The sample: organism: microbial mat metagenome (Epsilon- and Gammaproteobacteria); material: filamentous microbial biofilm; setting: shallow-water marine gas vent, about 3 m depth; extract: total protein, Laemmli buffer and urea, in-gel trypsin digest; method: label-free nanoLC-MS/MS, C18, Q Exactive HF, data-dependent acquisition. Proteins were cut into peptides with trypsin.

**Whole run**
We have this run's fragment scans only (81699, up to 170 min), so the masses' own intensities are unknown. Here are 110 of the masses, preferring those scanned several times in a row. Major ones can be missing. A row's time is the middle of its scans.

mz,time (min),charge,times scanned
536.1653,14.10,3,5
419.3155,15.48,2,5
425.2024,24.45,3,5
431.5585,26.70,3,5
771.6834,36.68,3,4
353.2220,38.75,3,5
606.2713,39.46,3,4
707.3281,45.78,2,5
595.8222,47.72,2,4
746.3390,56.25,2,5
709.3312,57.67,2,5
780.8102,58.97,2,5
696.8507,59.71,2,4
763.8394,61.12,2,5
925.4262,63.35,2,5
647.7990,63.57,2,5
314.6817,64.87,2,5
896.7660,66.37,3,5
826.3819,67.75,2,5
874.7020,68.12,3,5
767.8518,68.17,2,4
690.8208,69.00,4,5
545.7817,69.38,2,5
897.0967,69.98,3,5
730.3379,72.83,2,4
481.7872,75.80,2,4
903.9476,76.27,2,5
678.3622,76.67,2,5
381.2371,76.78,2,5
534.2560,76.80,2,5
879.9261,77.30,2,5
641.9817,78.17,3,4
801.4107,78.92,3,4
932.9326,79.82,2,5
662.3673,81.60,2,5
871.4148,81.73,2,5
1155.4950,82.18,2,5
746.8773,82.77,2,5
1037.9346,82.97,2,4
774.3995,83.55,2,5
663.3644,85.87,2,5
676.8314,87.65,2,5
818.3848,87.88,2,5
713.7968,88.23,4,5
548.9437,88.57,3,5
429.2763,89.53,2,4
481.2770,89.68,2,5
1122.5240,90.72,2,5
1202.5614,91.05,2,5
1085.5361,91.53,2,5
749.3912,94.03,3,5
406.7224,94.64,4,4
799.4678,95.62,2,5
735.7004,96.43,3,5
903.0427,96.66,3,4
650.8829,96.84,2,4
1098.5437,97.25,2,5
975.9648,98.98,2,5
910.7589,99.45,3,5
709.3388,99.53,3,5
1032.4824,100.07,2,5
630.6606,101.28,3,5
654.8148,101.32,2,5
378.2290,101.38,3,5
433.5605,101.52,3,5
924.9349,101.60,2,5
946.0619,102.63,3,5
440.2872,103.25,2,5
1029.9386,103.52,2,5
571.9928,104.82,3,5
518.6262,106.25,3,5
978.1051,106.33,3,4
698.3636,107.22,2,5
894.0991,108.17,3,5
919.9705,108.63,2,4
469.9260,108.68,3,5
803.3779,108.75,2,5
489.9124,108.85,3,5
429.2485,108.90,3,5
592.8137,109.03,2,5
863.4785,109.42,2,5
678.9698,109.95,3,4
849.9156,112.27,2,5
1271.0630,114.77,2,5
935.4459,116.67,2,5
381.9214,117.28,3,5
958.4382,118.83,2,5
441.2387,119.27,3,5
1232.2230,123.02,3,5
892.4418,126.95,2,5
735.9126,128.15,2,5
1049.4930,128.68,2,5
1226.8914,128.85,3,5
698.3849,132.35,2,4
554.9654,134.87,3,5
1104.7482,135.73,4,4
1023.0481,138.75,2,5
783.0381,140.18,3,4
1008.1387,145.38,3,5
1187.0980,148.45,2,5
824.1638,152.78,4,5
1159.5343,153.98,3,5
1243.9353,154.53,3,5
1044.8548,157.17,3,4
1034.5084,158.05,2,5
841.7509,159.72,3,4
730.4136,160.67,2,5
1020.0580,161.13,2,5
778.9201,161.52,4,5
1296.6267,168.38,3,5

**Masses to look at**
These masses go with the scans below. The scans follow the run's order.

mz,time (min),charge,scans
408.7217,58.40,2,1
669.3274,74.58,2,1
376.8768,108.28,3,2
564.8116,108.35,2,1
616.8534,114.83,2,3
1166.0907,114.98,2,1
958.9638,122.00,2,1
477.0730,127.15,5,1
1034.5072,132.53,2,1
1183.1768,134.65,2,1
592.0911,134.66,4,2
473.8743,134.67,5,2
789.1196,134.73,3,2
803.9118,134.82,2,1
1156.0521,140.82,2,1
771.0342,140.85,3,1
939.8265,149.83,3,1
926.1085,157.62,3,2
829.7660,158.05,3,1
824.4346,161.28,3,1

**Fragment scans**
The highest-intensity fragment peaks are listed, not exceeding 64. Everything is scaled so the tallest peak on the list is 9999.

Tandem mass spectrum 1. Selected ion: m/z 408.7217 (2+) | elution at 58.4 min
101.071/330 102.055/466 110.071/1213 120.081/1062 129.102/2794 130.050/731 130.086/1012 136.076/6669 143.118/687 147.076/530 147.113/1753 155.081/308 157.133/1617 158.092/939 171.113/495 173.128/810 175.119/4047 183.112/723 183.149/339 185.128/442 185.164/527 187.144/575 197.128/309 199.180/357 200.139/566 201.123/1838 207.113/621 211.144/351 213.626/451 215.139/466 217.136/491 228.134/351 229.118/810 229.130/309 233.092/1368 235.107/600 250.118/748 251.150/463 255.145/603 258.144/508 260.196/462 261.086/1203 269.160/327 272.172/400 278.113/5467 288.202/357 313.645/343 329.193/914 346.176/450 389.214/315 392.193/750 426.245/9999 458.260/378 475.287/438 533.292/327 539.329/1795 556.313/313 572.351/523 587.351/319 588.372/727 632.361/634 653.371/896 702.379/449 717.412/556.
First choice: YNIPGPR - secure
Fragment annotation:
175.119 y1
272.172 y2
329.193 y3
426.245 y4
213.626 y4++
539.329 y5
653.371 y6
278.113 b2
158.092 y1-NH3
255.145 y2-NH3
261.086 b2-NH3
250.118 a2
155.081 internal PG
183.149 internal IP-CO
200.139 internal NI-CO
211.144 internal IP
228.134 internal NI
136.076 imm(Y)

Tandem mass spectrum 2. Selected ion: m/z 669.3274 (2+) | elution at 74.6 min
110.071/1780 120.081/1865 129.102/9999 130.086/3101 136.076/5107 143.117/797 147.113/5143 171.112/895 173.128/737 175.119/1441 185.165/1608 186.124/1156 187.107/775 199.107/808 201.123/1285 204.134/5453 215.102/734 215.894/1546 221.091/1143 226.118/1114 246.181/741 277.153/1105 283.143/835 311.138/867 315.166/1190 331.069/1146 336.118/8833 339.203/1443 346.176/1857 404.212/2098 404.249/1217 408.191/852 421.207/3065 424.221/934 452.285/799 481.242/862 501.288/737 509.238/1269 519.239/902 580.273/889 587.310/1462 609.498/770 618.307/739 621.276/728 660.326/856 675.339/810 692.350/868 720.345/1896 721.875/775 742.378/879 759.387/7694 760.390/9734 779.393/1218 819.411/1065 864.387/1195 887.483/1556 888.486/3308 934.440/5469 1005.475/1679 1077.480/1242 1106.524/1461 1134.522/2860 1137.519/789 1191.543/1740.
First choice: RDWYVVDAEGK - secure
Fragment annotation:
147.113 y1
204.134 y2
404.212 y4
519.239 y5
618.307 y6
621.276 b4
720.345 b5
819.411 b6
934.440 b7
1005.475 b8
1134.522 b9
1191.543 b10
129.102 y1-H2O
130.086 y1-NH3
186.124 y2-H2O
187.107 y2-NH3
315.166 y3-H2O
692.350 a5
1106.524 a9
660.326 prec-H2O++
136.076 imm(Y)

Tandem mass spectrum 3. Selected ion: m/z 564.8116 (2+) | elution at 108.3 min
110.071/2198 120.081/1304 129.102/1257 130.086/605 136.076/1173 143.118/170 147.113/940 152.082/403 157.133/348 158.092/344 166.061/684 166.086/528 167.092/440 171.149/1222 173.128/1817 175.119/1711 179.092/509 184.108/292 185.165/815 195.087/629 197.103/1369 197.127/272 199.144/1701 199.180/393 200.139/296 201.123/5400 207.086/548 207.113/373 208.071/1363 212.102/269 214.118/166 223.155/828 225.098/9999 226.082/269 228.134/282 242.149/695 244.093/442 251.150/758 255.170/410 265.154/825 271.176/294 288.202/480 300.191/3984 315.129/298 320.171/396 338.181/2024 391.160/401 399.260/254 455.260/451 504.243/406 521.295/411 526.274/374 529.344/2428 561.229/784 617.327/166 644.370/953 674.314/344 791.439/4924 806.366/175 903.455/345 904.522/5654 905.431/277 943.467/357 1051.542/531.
First choice: SHIFDQLLR - secure
Fragment annotation:
175.119 y1
288.202 y2
529.344 y4
644.370 y5
791.439 y6
904.522 y7
521.295 y8++
225.098 b2
338.181 b3
158.092 y1-NH3
271.176 y2-NH3
207.086 b2-H2O
320.171 b3-H2O
197.103 a2
223.155 internal HI-CO
242.149 internal QL
244.093 internal DQ
251.150 internal HI
391.160 internal FDQ
504.243 internal IFDQ
110.071 imm(H)
120.081 imm(F)

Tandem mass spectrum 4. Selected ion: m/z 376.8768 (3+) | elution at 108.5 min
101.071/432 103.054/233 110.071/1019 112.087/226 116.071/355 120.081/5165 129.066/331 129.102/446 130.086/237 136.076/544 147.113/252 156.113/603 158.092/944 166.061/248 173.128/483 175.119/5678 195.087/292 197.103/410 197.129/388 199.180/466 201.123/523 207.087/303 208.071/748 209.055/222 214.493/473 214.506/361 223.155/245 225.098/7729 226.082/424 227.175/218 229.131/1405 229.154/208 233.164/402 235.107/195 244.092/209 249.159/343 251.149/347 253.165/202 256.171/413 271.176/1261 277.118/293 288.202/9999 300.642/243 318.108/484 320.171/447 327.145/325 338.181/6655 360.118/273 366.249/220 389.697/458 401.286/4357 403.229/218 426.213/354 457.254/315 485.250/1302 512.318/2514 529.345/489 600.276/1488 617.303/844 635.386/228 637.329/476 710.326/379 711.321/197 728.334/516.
The same neutral mass as scan 3, at another charge and at about the same time. The peaks in common include that scan's b2, b3, y1, y2 and y4.
First choice: SHIFDQLLR - secure
Fragment annotation:
175.119 y1
288.202 y2
401.286 y3
529.345 y4
225.098 b2
338.181 b3
485.250 b4
600.276 b5
300.642 b5++
728.334 b6
158.092 y1-NH3
271.176 y2-NH3
512.318 y4-NH3
207.087 b2-H2O
320.171 b3-H2O
710.326 b6-H2O
197.103 a2
457.254 a4
199.180 internal LL-CO
223.155 internal HI-CO
227.175 internal LL
244.092 internal DQ
251.149 internal HI
101.071 imm(Q)
110.071 imm(H)
112.087 imm(R-NH3)
120.081 imm(F)

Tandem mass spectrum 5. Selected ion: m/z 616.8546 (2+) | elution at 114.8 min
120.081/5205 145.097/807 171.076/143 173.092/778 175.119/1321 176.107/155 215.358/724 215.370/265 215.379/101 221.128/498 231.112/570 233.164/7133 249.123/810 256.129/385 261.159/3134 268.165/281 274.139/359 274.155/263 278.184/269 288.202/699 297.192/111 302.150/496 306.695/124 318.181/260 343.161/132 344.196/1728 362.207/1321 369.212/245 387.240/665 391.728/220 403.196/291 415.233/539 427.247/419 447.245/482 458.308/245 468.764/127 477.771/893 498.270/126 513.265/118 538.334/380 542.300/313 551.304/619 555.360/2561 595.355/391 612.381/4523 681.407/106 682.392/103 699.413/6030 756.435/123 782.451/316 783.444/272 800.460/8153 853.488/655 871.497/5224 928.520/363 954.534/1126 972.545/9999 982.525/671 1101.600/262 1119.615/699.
First choice: LFTATSGPGLLR - secure
Fragment annotation:
175.119 y1
288.202 y2
458.308 y4
555.360 y5
612.381 y6
306.695 y6++
699.413 y7
800.460 y8
871.497 y9
972.545 y10
1119.615 y11
261.159 b2
362.207 b3
538.334 y5-NH3
595.355 y6-NH3
681.407 y7-H2O
682.392 y7-NH3
782.451 y8-H2O
391.728 y8-H2O++
853.488 y9-H2O
427.247 y9-H2O++
954.534 y10-H2O
477.771 y10-H2O++
1101.600 y11-H2O
551.304 y11-H2O++
344.196 b3-H2O
415.233 b4-H2O
233.164 a2
145.097 internal TA-CO
173.092 internal TA
221.128 internal FT-CO
231.112 internal FT-H2O
249.123 internal FT
256.129 internal TAT-H2O
268.165 internal PGL
274.139 internal TAT
343.161 internal TSGP
120.081 imm(F)

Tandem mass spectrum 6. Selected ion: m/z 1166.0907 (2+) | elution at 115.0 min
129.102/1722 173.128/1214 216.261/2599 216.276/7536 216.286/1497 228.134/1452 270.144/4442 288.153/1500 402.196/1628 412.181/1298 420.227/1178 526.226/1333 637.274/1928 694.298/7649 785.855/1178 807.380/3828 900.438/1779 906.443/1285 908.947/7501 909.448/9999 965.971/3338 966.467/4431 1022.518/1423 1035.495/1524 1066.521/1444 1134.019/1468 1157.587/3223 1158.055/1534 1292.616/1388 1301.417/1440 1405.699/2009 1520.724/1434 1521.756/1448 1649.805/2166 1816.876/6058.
First choice: ISSINPAGADLKEEVIGGC[Carbamidomethyl]C[Carbamidomethyl]IK - secure
Fragment annotation:
420.227 y3
637.274 y5
694.298 y6
807.380 y7
906.443 y8
1035.495 y9
1292.616 y11
1405.699 y12
1520.724 y13
1816.876 y17
908.947 y17++
965.971 y18++
1022.518 y19++
288.153 b3
129.102 y1-H2O
900.438 y17-NH3++
270.144 b3-H2O
909.448 b10-NH3
173.128 a2
1157.587 prec-NH3++
228.134 internal IN
402.196 internal SSIN
412.181 internal PAGAD
966.467 y18++ iso1

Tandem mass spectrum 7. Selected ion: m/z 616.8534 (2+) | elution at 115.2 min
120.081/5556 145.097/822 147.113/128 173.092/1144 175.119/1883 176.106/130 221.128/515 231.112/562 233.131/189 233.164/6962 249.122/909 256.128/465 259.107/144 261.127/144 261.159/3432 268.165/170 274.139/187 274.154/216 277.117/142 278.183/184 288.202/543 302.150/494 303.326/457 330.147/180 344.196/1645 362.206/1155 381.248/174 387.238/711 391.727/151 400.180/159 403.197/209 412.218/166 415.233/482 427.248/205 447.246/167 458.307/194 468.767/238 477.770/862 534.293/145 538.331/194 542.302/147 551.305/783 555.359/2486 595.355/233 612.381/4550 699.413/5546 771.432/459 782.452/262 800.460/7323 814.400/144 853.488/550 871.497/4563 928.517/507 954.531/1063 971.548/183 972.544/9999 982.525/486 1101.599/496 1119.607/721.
Same precursor as scan 5 and at about the same time. Shared peaks include that scan's y4, y5, y6, y7, y8, y9, y10 and y11.
First choice: LFTATSGPGLLR - secure
Fragment annotation:
175.119 y1
288.202 y2
458.307 y4
555.359 y5
612.381 y6
699.413 y7
800.460 y8
871.497 y9
972.544 y10
1119.607 y11
261.159 b2
362.206 b3
534.293 b5
538.331 y5-NH3
595.355 y6-NH3
782.452 y8-H2O
391.727 y8-H2O++
853.488 y9-H2O
427.248 y9-H2O++
954.531 y10-H2O
477.770 y10-H2O++
1101.599 y11-H2O
551.305 y11-H2O++
344.196 b3-H2O
415.233 b4-H2O
814.400 b9-H2O
233.164 a2
145.097 internal TA-CO
173.092 internal TA
221.128 internal FT-CO
231.112 internal FT-H2O
249.122 internal FT
256.128 internal TAT-H2O
268.165 internal PGL
274.139 internal TAT
381.248 internal PGLL
120.081 imm(F)

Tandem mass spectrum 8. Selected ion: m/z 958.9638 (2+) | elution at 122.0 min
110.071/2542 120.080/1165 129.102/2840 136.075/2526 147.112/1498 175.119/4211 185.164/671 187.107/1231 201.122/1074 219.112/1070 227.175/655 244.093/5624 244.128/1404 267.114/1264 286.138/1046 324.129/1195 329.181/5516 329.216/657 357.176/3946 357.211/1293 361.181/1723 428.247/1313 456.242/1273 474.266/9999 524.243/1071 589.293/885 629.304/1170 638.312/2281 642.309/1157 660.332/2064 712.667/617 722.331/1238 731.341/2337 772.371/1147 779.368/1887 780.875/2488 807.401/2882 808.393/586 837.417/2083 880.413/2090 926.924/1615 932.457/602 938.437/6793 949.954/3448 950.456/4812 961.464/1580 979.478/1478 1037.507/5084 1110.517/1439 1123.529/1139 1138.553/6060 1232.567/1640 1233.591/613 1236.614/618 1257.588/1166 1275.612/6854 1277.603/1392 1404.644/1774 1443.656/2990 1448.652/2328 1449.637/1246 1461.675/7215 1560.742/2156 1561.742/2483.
First choice: AGDIVGEHTVMFADIGER - secure
Fragment annotation:
175.119 y1
361.181 y3
474.266 y4
589.293 y5
660.332 y6
807.401 y7
938.437 y8
1037.507 y9
1138.553 y10
1275.612 y11
638.312 y11++
1404.644 y12
1461.675 y13
731.341 y13++
1560.742 y14
780.875 y14++
837.417 y15++
244.093 b3
357.176 b4
456.242 b5
642.309 b7
779.368 b8
880.413 b9
979.478 b10
1110.517 b11
1257.588 b12
629.304 b12++
1443.656 b14
722.331 b14++
961.464 b10-H2O
329.181 a4
428.247 a5
949.954 prec-H2O++
950.456 prec-NH3++
201.122 internal TV
219.112 internal FA
286.138 internal GDI
324.129 internal GEH
110.071 imm(H)
120.080 imm(F)
1561.742 y14 iso1

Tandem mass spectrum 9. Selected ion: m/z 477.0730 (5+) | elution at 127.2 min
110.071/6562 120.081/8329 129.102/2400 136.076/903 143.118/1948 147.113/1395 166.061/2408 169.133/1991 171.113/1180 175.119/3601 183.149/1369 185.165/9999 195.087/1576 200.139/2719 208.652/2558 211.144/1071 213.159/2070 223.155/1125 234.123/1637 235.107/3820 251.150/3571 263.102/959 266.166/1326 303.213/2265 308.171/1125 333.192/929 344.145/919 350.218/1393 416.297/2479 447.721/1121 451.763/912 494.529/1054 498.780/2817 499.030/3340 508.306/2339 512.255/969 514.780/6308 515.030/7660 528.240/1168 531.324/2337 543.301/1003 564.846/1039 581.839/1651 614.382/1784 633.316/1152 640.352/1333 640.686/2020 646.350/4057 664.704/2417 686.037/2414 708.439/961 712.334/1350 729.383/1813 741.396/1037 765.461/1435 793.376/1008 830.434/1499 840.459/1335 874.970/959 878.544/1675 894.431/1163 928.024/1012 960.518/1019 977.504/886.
First choice: LVIHGLVERPLIFTM[Oxidation]DDLKR - secure
Fragment annotation:
175.119 y1
303.213 y2
416.297 y3
208.652 y3++
531.324 y4
266.166 y4++
646.350 y5
894.431 y7
447.721 y7++
874.970 y14++
640.352 y16+++
686.037 y17+++
213.159 b2
614.382 b11++
200.139 y3-NH3++
729.383 y6-CH4SO
830.434 y7-CH4SO
977.504 y8-CH4SO
185.165 a2
143.118 internal GL-CO
171.113 internal GL
183.149 internal PL-CO
195.087 internal HG
211.144 internal PL
223.155 internal IH-CO
251.150 internal IH
308.171 internal IHG
344.145 internal DDL
350.218 internal VIH
110.071 imm(H)
120.081 imm(F)
640.686 y16+++ iso1

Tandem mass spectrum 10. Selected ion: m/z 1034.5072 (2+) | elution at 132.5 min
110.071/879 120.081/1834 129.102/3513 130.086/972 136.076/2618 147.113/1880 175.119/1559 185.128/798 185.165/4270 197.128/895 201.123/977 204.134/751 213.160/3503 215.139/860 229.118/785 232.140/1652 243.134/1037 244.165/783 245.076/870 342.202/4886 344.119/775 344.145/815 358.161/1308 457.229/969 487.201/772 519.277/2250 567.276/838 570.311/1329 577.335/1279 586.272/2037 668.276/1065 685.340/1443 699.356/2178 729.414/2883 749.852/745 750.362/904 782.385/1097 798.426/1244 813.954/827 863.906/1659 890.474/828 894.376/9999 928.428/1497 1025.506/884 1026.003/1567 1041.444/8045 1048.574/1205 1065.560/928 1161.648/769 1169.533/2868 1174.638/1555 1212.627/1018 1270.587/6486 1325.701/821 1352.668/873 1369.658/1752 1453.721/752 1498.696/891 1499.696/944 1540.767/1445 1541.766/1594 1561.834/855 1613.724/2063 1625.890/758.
First choice: VIEIDEVTKFPEC[Carbamidomethyl]FEGR - secure
Fragment annotation:
175.119 y1
232.140 y2
668.276 y5
894.376 y7
1041.444 y8
1169.533 y9
1270.587 y10
1369.658 y11
1498.696 y12
749.852 y12++
1613.724 y13
863.906 y14++
928.428 y15++
213.160 b2
342.202 b3
570.311 b5
699.356 b6
798.426 b7
1174.638 b10
185.165 a2
1025.506 prec-H2O++
201.123 internal VT
215.139 internal IE-CO
229.118 internal ID
243.134 internal IE
245.076 internal DE
344.145 internal DEV
358.161 internal EID
457.229 internal IDEV
487.201 internal EIDE
120.081 imm(F)
1026.003 prec-H2O++ iso1
1499.696 y12 iso1

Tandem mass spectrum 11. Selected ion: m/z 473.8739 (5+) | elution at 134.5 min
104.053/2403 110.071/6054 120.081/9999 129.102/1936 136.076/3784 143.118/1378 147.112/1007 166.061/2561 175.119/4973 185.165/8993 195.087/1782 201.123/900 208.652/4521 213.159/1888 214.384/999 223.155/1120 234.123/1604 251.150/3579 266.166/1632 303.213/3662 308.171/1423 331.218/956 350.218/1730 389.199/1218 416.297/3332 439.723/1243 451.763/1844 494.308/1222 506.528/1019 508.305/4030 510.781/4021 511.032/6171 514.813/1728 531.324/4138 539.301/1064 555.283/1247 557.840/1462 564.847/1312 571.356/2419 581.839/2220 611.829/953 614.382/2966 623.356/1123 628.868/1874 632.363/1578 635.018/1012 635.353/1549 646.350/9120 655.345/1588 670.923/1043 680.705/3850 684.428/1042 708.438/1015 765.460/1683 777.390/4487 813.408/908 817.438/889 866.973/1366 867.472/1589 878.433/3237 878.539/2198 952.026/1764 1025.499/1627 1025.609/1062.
Compared with scan 9, this peptide measures about 16.00 Da lighter. Recurring here: scan 9's b11++, y1, y2, y3, y3++, y4, y4++ and y5. Moved by the same mass, divided by the ion's charge: scan 9's y7 to 878.433, y7++ to 439.723, y14++ to 866.973, y16+++ to 635.018, y17+++ to 680.705.
First choice: LVIHGLVERPLIFTMDDLKR - secure
Fragment annotation:
175.119 y1
303.213 y2
416.297 y3
208.652 y3++
531.324 y4
266.166 y4++
646.350 y5
777.390 y6
389.199 y6++
878.433 y7
439.723 y7++
1025.499 y8
817.438 y13++
866.973 y14++
952.026 y16++
635.018 y16+++
680.705 y17+++
213.159 b2
557.840 b10++
614.382 b11++
670.923 b12++
185.165 a2
195.087 internal HG
223.155 internal IH-CO
251.150 internal IH
308.171 internal IHG
350.218 internal VIH
104.053 imm(M)
110.071 imm(H)
120.081 imm(F)
635.353 y16+++ iso1
867.472 y14++ iso1

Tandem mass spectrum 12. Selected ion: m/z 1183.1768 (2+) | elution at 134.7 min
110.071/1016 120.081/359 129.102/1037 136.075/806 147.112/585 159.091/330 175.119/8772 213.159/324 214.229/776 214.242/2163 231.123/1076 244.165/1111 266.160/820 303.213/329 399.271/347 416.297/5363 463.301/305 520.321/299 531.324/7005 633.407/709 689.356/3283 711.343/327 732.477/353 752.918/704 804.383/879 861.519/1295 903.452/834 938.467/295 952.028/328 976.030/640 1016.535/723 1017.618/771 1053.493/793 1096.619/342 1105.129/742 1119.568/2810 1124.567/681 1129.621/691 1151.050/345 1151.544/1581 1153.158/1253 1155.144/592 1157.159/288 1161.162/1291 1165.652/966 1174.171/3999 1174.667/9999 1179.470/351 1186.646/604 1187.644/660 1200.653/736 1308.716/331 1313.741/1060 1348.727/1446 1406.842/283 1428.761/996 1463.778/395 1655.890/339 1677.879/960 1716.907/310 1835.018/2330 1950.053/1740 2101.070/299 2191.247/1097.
Same neutral mass as scan 11, at another charge and at about the same time. Shared peaks include that scan's b2, y1, y2, y3, y4 and y16++.
First choice: LVIHGLVERPLIFTMDDLKR - secure
Fragment annotation:
175.119 y1
303.213 y2
416.297 y3
531.324 y4
1348.727 y11
752.918 y12++
952.028 y16++
213.159 b2
463.301 b4
520.321 b5
633.407 b6
732.477 b7
861.519 b8
1017.618 b9
1835.018 b16
1950.053 b17
399.271 y3-NH3
1174.171 prec-H2O++
1174.667 prec-NH3++
110.071 imm(H)
120.081 imm(F)

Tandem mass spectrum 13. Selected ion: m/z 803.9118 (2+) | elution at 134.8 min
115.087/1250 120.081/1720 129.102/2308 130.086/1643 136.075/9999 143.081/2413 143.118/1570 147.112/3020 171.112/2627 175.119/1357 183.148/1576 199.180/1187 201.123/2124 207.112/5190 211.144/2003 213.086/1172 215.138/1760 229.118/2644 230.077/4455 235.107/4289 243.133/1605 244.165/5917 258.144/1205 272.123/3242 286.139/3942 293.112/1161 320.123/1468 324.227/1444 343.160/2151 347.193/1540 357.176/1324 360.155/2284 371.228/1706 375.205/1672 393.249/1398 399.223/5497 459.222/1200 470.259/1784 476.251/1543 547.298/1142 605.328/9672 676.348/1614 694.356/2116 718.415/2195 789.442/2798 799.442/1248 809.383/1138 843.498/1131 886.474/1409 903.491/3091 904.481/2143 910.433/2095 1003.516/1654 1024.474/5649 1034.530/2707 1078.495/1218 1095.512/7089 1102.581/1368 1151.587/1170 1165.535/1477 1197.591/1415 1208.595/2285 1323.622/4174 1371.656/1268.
First choice: unassigned

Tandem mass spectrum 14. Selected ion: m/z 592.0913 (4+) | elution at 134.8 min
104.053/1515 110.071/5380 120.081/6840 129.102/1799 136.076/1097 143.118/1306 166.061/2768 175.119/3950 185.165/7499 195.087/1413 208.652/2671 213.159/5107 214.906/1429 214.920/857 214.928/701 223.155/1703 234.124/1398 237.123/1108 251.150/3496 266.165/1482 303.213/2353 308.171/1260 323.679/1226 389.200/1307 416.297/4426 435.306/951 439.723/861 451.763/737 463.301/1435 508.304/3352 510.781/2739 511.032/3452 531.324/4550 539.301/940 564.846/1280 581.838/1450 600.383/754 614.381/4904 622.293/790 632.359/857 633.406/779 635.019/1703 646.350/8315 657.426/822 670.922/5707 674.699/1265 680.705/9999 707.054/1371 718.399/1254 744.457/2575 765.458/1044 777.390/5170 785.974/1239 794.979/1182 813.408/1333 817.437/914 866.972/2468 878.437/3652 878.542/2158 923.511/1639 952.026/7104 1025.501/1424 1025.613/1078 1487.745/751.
The same neutral mass as scan 12, in a different charge state and at about the same time. The peaks in common include that scan's b2, b4, b6, y1, y2, y3, y4 and y16++.
First choice: LVIHGLVERPLIFTMDDLKR - secure
Fragment annotation:
175.119 y1
303.213 y2
416.297 y3
208.652 y3++
531.324 y4
266.165 y4++
646.350 y5
323.679 y5++
777.390 y6
389.200 y6++
878.437 y7
439.723 y7++
1025.501 y8
817.437 y13++
866.972 y14++
923.511 y15++
952.026 y16++
635.019 y16+++
680.705 y17+++
510.781 y17++++
718.399 y18+++
213.159 b2
463.301 b4
633.406 b6
614.381 b11++
670.922 b12++
744.457 b13++
794.979 b14++
785.974 b14-H2O++
185.165 a2
435.306 a4
195.087 internal HG
223.155 internal IH-CO
251.150 internal IH
308.171 internal IHG
104.053 imm(M)
110.071 imm(H)
120.081 imm(F)
511.032 y17++++ iso1

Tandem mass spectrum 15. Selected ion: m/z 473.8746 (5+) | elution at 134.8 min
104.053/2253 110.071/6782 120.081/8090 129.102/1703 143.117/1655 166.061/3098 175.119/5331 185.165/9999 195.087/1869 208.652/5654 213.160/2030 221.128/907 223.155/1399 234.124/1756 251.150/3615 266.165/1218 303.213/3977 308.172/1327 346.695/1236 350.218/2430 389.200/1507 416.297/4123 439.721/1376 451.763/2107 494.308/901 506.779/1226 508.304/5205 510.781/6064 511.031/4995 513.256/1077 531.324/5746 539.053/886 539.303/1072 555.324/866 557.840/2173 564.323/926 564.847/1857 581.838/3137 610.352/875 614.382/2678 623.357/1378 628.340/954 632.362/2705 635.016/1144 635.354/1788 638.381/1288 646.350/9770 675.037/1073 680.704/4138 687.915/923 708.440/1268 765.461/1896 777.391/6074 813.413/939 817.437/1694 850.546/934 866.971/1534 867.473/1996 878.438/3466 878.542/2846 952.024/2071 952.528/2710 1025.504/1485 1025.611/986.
Same neutral mass as scan 14, in a different charge state and at about the same time. The peaks in common include that scan's y7, y7++, y8, y13++, y14++, y16++, y16+++ and y17+++.
First choice: LVIHGLVERPLIFTMDDLKR - secure
Fragment annotation:
175.119 y1
303.213 y2
416.297 y3
208.652 y3++
531.324 y4
266.165 y4++
646.350 y5
777.391 y6
389.200 y6++
878.438 y7
439.721 y7++
1025.504 y8
513.256 y8++
817.437 y13++
866.971 y14++
952.024 y16++
635.016 y16+++
680.704 y17+++
213.160 b2
557.840 b10++
614.382 b11++
628.340 y5-H2O
185.165 a2
195.087 internal HG
223.155 internal IH-CO
251.150 internal IH
308.172 internal IHG
350.218 internal VIH
104.053 imm(M)
110.071 imm(H)
120.081 imm(F)
635.354 y16+++ iso1
867.473 y14++ iso1
952.528 y16++ iso1

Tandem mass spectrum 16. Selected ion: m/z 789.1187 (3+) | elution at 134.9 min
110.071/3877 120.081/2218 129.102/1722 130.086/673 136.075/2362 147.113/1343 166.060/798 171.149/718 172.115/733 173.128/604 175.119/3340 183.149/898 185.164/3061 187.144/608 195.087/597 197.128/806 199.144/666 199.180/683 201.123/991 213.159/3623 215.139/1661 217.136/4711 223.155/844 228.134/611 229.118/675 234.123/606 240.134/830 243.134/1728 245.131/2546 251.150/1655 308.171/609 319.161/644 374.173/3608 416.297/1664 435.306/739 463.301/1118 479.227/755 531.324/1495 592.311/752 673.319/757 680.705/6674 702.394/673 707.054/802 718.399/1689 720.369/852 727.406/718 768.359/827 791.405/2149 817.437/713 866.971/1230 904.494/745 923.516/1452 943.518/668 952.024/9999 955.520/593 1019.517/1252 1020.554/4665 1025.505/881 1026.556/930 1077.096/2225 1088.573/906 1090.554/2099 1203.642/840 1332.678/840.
The same neutral mass as scan 11, in a different charge state and at about the same time. Recurring here: scan 11's y1, y3, y4, y8, y13++, y14++, y16++ and y17+++.
First choice: LVIHGLVERPLIFTMDDLKR - secure
Fragment annotation:
175.119 y1
416.297 y3
531.324 y4
1025.505 y8
817.437 y13++
866.971 y14++
923.516 y15++
952.024 y16++
1020.554 y17++
680.705 y17+++
1077.096 y18++
718.399 y18+++
213.159 b2
463.301 b4
943.518 y16-NH3++
185.164 a2
435.306 a4
195.087 internal HG
201.123 internal VE-CO
223.155 internal IH-CO
229.118 internal VE
251.150 internal IH
308.171 internal IHG
110.071 imm(H)
120.081 imm(F)

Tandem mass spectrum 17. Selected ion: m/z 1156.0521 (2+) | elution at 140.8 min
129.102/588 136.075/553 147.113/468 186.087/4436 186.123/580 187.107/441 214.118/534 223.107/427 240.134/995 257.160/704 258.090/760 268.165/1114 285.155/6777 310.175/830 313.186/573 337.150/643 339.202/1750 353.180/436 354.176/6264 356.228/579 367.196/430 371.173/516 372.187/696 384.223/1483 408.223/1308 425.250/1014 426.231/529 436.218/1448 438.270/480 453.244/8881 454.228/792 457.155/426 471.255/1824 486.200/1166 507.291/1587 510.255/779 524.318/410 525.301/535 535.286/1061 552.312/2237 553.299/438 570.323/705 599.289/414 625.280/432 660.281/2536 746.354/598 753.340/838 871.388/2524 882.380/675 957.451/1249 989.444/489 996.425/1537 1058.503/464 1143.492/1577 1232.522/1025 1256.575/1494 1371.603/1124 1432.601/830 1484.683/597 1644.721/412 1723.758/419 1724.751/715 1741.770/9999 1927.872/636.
First choice: ANVVSVPC[Carbamidomethyl]LDLFNEQDAEYK - secure
Fragment annotation:
147.113 y1
310.175 y2
510.255 y4
625.280 y5
753.340 y6
882.380 y7
996.425 y8
1143.492 y9
1256.575 y10
1371.603 y11
1484.683 y12
1644.721 y13
1741.770 y14
871.388 y14++
1927.872 y16
186.087 b2
285.155 b3
384.223 b4
471.255 b5
570.323 b6
129.102 y1-H2O
1723.758 y14-H2O
1724.751 y14-NH3
367.196 b4-NH3
453.244 b5-H2O
454.228 b5-NH3
552.312 b6-H2O
553.299 b6-NH3
257.160 a3
356.228 a4
186.123 internal NV-CO
187.107 internal VS
214.118 internal NV
258.090 internal PC[Carbamidomethyl]
313.186 internal NVV
371.173 internal PC[Carbamidomethyl]L
486.200 internal PC[Carbamidomethyl]LD
746.354 internal PC[Carbamidomethyl]LDLF
136.075 imm(Y)

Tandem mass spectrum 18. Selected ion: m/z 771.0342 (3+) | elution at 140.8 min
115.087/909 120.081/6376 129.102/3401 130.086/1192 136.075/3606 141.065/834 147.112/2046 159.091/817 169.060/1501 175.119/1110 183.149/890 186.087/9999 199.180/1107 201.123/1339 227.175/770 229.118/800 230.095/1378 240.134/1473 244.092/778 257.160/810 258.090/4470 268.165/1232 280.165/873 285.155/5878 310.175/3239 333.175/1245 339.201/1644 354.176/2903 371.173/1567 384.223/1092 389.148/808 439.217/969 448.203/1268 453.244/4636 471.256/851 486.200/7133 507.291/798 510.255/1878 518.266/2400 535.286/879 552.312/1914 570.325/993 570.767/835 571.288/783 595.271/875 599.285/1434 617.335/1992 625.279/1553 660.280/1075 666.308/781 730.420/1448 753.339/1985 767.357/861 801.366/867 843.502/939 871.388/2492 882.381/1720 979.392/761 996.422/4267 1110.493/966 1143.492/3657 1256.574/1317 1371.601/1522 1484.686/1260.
The same neutral mass as scan 17, at another charge and at about the same time. The peaks in common include that scan's y6, y7, y8, y9, y10, y11, y12 and y14++.
First choice: ANVVSVPC[Carbamidomethyl]LDLFNEQDAEYK - secure
Fragment annotation:
147.112 y1
310.175 y2
439.217 y3
510.255 y4
625.279 y5
753.339 y6
882.381 y7
996.422 y8
1143.492 y9
1256.574 y10
1371.601 y11
1484.686 y12
871.388 y14++
186.087 b2
285.155 b3
384.223 b4
471.256 b5
570.325 b6
129.102 y1-H2O
130.086 y1-NH3
979.392 y8-NH3
169.060 b2-NH3
453.244 b5-H2O
552.312 b6-H2O
257.160 a3
201.123 internal LD-CO
229.118 internal LD
230.095 internal PC[Carbamidomethyl]-CO
244.092 internal NE
258.090 internal PC[Carbamidomethyl]
371.173 internal PC[Carbamidomethyl]L
389.148 internal C[Carbamidomethyl]LD
486.200 internal PC[Carbamidomethyl]LD
599.285 internal PC[Carbamidomethyl]LDL
120.081 imm(F)
136.075 imm(Y)

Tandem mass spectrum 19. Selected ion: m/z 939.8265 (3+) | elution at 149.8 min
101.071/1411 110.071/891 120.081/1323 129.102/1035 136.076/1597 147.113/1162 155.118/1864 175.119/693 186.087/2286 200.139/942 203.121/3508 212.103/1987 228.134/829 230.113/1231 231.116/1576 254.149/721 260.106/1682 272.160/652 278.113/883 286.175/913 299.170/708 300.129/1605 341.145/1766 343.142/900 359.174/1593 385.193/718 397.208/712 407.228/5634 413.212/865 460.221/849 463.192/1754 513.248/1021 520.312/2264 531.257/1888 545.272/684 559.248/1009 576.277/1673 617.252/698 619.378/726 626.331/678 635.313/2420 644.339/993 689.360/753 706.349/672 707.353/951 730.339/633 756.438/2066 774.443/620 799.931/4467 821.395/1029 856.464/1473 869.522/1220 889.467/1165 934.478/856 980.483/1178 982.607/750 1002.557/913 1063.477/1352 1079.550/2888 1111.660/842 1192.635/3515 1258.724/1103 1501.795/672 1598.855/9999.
First choice: VMQTALYNANIPNEFEILHVLPYK - secure
Fragment annotation:
147.113 y1
407.228 y3
520.312 y4
619.378 y5
756.438 y6
869.522 y7
982.607 y8
1258.724 y10
1501.795 y12
1598.855 y13
799.931 y13++
231.116 b2
359.174 b3
460.221 b4
531.257 b5
644.339 b6
129.102 y1-H2O
513.248 b5-H2O
626.331 b6-H2O
203.121 a2
186.087 internal NA
200.139 internal NI-CO
212.103 internal PN
228.134 internal NI
230.113 internal QT
260.106 internal MQ
278.113 internal YN
286.175 internal TAL
299.170 internal ANI
300.129 internal NAN
341.145 internal PNE
413.212 internal NANI
463.192 internal YNAN
617.252 internal PNEFE
730.339 internal PNEFEI
101.071 imm(Q)
110.071 imm(H)
120.081 imm(F)
136.076 imm(Y)

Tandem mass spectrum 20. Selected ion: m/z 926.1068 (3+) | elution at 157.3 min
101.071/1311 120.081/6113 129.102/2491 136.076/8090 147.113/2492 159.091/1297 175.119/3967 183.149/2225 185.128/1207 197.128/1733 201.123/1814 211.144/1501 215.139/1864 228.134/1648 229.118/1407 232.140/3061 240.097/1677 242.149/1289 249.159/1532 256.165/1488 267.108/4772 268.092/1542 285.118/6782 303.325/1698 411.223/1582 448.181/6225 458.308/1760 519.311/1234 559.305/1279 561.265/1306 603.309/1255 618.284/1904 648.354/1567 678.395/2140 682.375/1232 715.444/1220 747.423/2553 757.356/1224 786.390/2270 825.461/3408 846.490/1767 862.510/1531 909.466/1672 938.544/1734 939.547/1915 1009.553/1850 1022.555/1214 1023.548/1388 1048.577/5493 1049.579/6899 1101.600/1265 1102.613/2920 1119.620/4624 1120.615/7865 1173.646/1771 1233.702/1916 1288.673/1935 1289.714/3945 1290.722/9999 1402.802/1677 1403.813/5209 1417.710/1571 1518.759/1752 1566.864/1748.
First choice: AALAEFIEEYDEEQEYVVEGTITK - probable
Fragment annotation:
147.113 y1
519.311 y5
648.354 y6
747.423 y7
846.490 y8
1009.553 y9
256.165 b3
603.309 b6
129.102 y1-H2O
101.071 imm(Q)
120.081 imm(F)
136.076 imm(Y)

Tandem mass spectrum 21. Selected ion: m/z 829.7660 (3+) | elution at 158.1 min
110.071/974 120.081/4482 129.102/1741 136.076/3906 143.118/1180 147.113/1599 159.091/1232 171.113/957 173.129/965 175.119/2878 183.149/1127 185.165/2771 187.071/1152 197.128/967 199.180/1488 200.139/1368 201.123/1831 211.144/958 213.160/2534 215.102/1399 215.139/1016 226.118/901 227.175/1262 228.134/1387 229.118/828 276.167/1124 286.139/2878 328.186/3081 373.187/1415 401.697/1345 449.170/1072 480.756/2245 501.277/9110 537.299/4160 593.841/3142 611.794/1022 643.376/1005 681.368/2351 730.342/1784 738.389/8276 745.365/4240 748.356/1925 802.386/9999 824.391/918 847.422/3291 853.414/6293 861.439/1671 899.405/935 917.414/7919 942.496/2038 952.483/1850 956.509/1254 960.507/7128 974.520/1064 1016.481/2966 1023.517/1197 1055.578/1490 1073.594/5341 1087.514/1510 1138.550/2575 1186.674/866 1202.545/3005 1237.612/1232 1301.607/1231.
First choice: VLSM[Oxidation]VDSVLLLVDAVDGPM[Oxidation]PQTR - secure
Fragment annotation:
175.119 y1
276.167 y2
501.277 y4
745.365 y6
373.187 y6++
802.386 y7
401.697 y7++
917.414 y8
1016.481 y9
1087.514 y10
1202.545 y11
1301.607 y12
213.160 b2
748.356 b7
847.422 b8
960.507 b9
1073.594 b10
1186.674 b11
681.368 y6-CH4SO
738.389 y7-CH4SO
853.414 y8-CH4SO
899.405 y8-H2O
952.483 y9-CH4SO
1023.517 y10-CH4SO
1138.550 y11-CH4SO
1237.612 y12-CH4SO
730.342 b7-H2O
942.496 b9-H2O
1055.578 b10-H2O
185.165 a2
143.118 internal AV-CO
171.113 internal AV
173.129 internal LS-CO
187.071 internal DA
199.180 internal LL-CO
201.123 internal LS
215.102 internal VD
226.118 internal PQ
227.175 internal LL
286.139 internal VDA
328.186 internal LVD
449.170 internal SM[Oxidation]VD

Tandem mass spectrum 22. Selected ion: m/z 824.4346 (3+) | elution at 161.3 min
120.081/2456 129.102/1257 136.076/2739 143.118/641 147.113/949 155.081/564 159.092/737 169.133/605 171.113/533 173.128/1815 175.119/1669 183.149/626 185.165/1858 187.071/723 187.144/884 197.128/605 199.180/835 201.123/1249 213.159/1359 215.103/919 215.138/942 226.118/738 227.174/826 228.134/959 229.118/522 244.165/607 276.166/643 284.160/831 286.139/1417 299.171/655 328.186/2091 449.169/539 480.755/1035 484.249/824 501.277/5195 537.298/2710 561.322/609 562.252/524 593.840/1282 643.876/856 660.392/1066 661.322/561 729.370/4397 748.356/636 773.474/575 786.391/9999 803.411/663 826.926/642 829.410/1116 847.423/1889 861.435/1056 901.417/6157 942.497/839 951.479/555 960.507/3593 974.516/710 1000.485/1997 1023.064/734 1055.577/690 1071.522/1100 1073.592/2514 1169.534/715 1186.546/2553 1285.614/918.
Compared with scan 21, this peptide measures about 15.99 Da lighter. The peaks in common include that scan's b2, b7, b8, b9, b10, y1, y2 and y4. Shifted by that mass: that scan's y6 to 729.370, y7 to 786.391, y8 to 901.417, y9 to 1000.485, y10 to 1071.522.
First choice: VLSM[Oxidation]VDSVLLLVDAVDGPMPQTR - secure
Fragment annotation:
175.119 y1
276.166 y2
501.277 y4
729.370 y6
786.391 y7
901.417 y8
1000.485 y9
1071.522 y10
1186.546 y11
1285.614 y12
213.159 b2
661.322 b6
748.356 b7
847.423 b8
960.507 b9
1073.592 b10
484.249 y4-NH3
829.410 b8-H2O
942.497 b9-H2O
1055.577 b10-H2O
185.165 a2
143.118 internal AV-CO
155.081 internal GP
171.113 internal AV
173.128 internal LS-CO
187.071 internal DA
199.180 internal LL-CO
201.123 internal LS
215.103 internal VD
226.118 internal PQ
227.174 internal LL
286.139 internal VDA
328.186 internal LVD
449.169 internal SM[Oxidation]VD

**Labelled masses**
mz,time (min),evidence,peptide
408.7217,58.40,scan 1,YNIPGPR
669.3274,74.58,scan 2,RDWYVVDAEGK
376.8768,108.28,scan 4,SHIFDQLLR
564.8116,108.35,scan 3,SHIFDQLLR
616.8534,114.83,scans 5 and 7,LFTATSGPGLLR
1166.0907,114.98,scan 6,ISSINPAGADLKEEVIGGC[Carbamidomethyl]C[Carbamidomethyl]IK
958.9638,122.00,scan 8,AGDIVGEHTVMFADIGER
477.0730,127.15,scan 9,LVIHGLVERPLIFTM[Oxidation]DDLKR
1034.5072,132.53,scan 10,VIEIDEVTKFPEC[Carbamidomethyl]FEGR
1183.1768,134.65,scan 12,LVIHGLVERPLIFTMDDLKR
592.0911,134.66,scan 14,LVIHGLVERPLIFTMDDLKR
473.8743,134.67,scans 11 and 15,LVIHGLVERPLIFTMDDLKR
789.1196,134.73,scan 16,LVIHGLVERPLIFTMDDLKR
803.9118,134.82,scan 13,not assigned
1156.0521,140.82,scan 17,ANVVSVPC[Carbamidomethyl]LDLFNEQDAEYK
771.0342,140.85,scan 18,ANVVSVPC[Carbamidomethyl]LDLFNEQDAEYK
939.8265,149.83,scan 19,VMQTALYNANIPNEFEILHVLPYK
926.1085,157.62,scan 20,AALAEFIEEYDEEQEYVVEGTITK
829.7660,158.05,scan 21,VLSM[Oxidation]VDSVLLLVDAVDGPM[Oxidation]PQTR
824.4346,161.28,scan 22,VLSM[Oxidation]VDSVLLLVDAVDGPMPQTR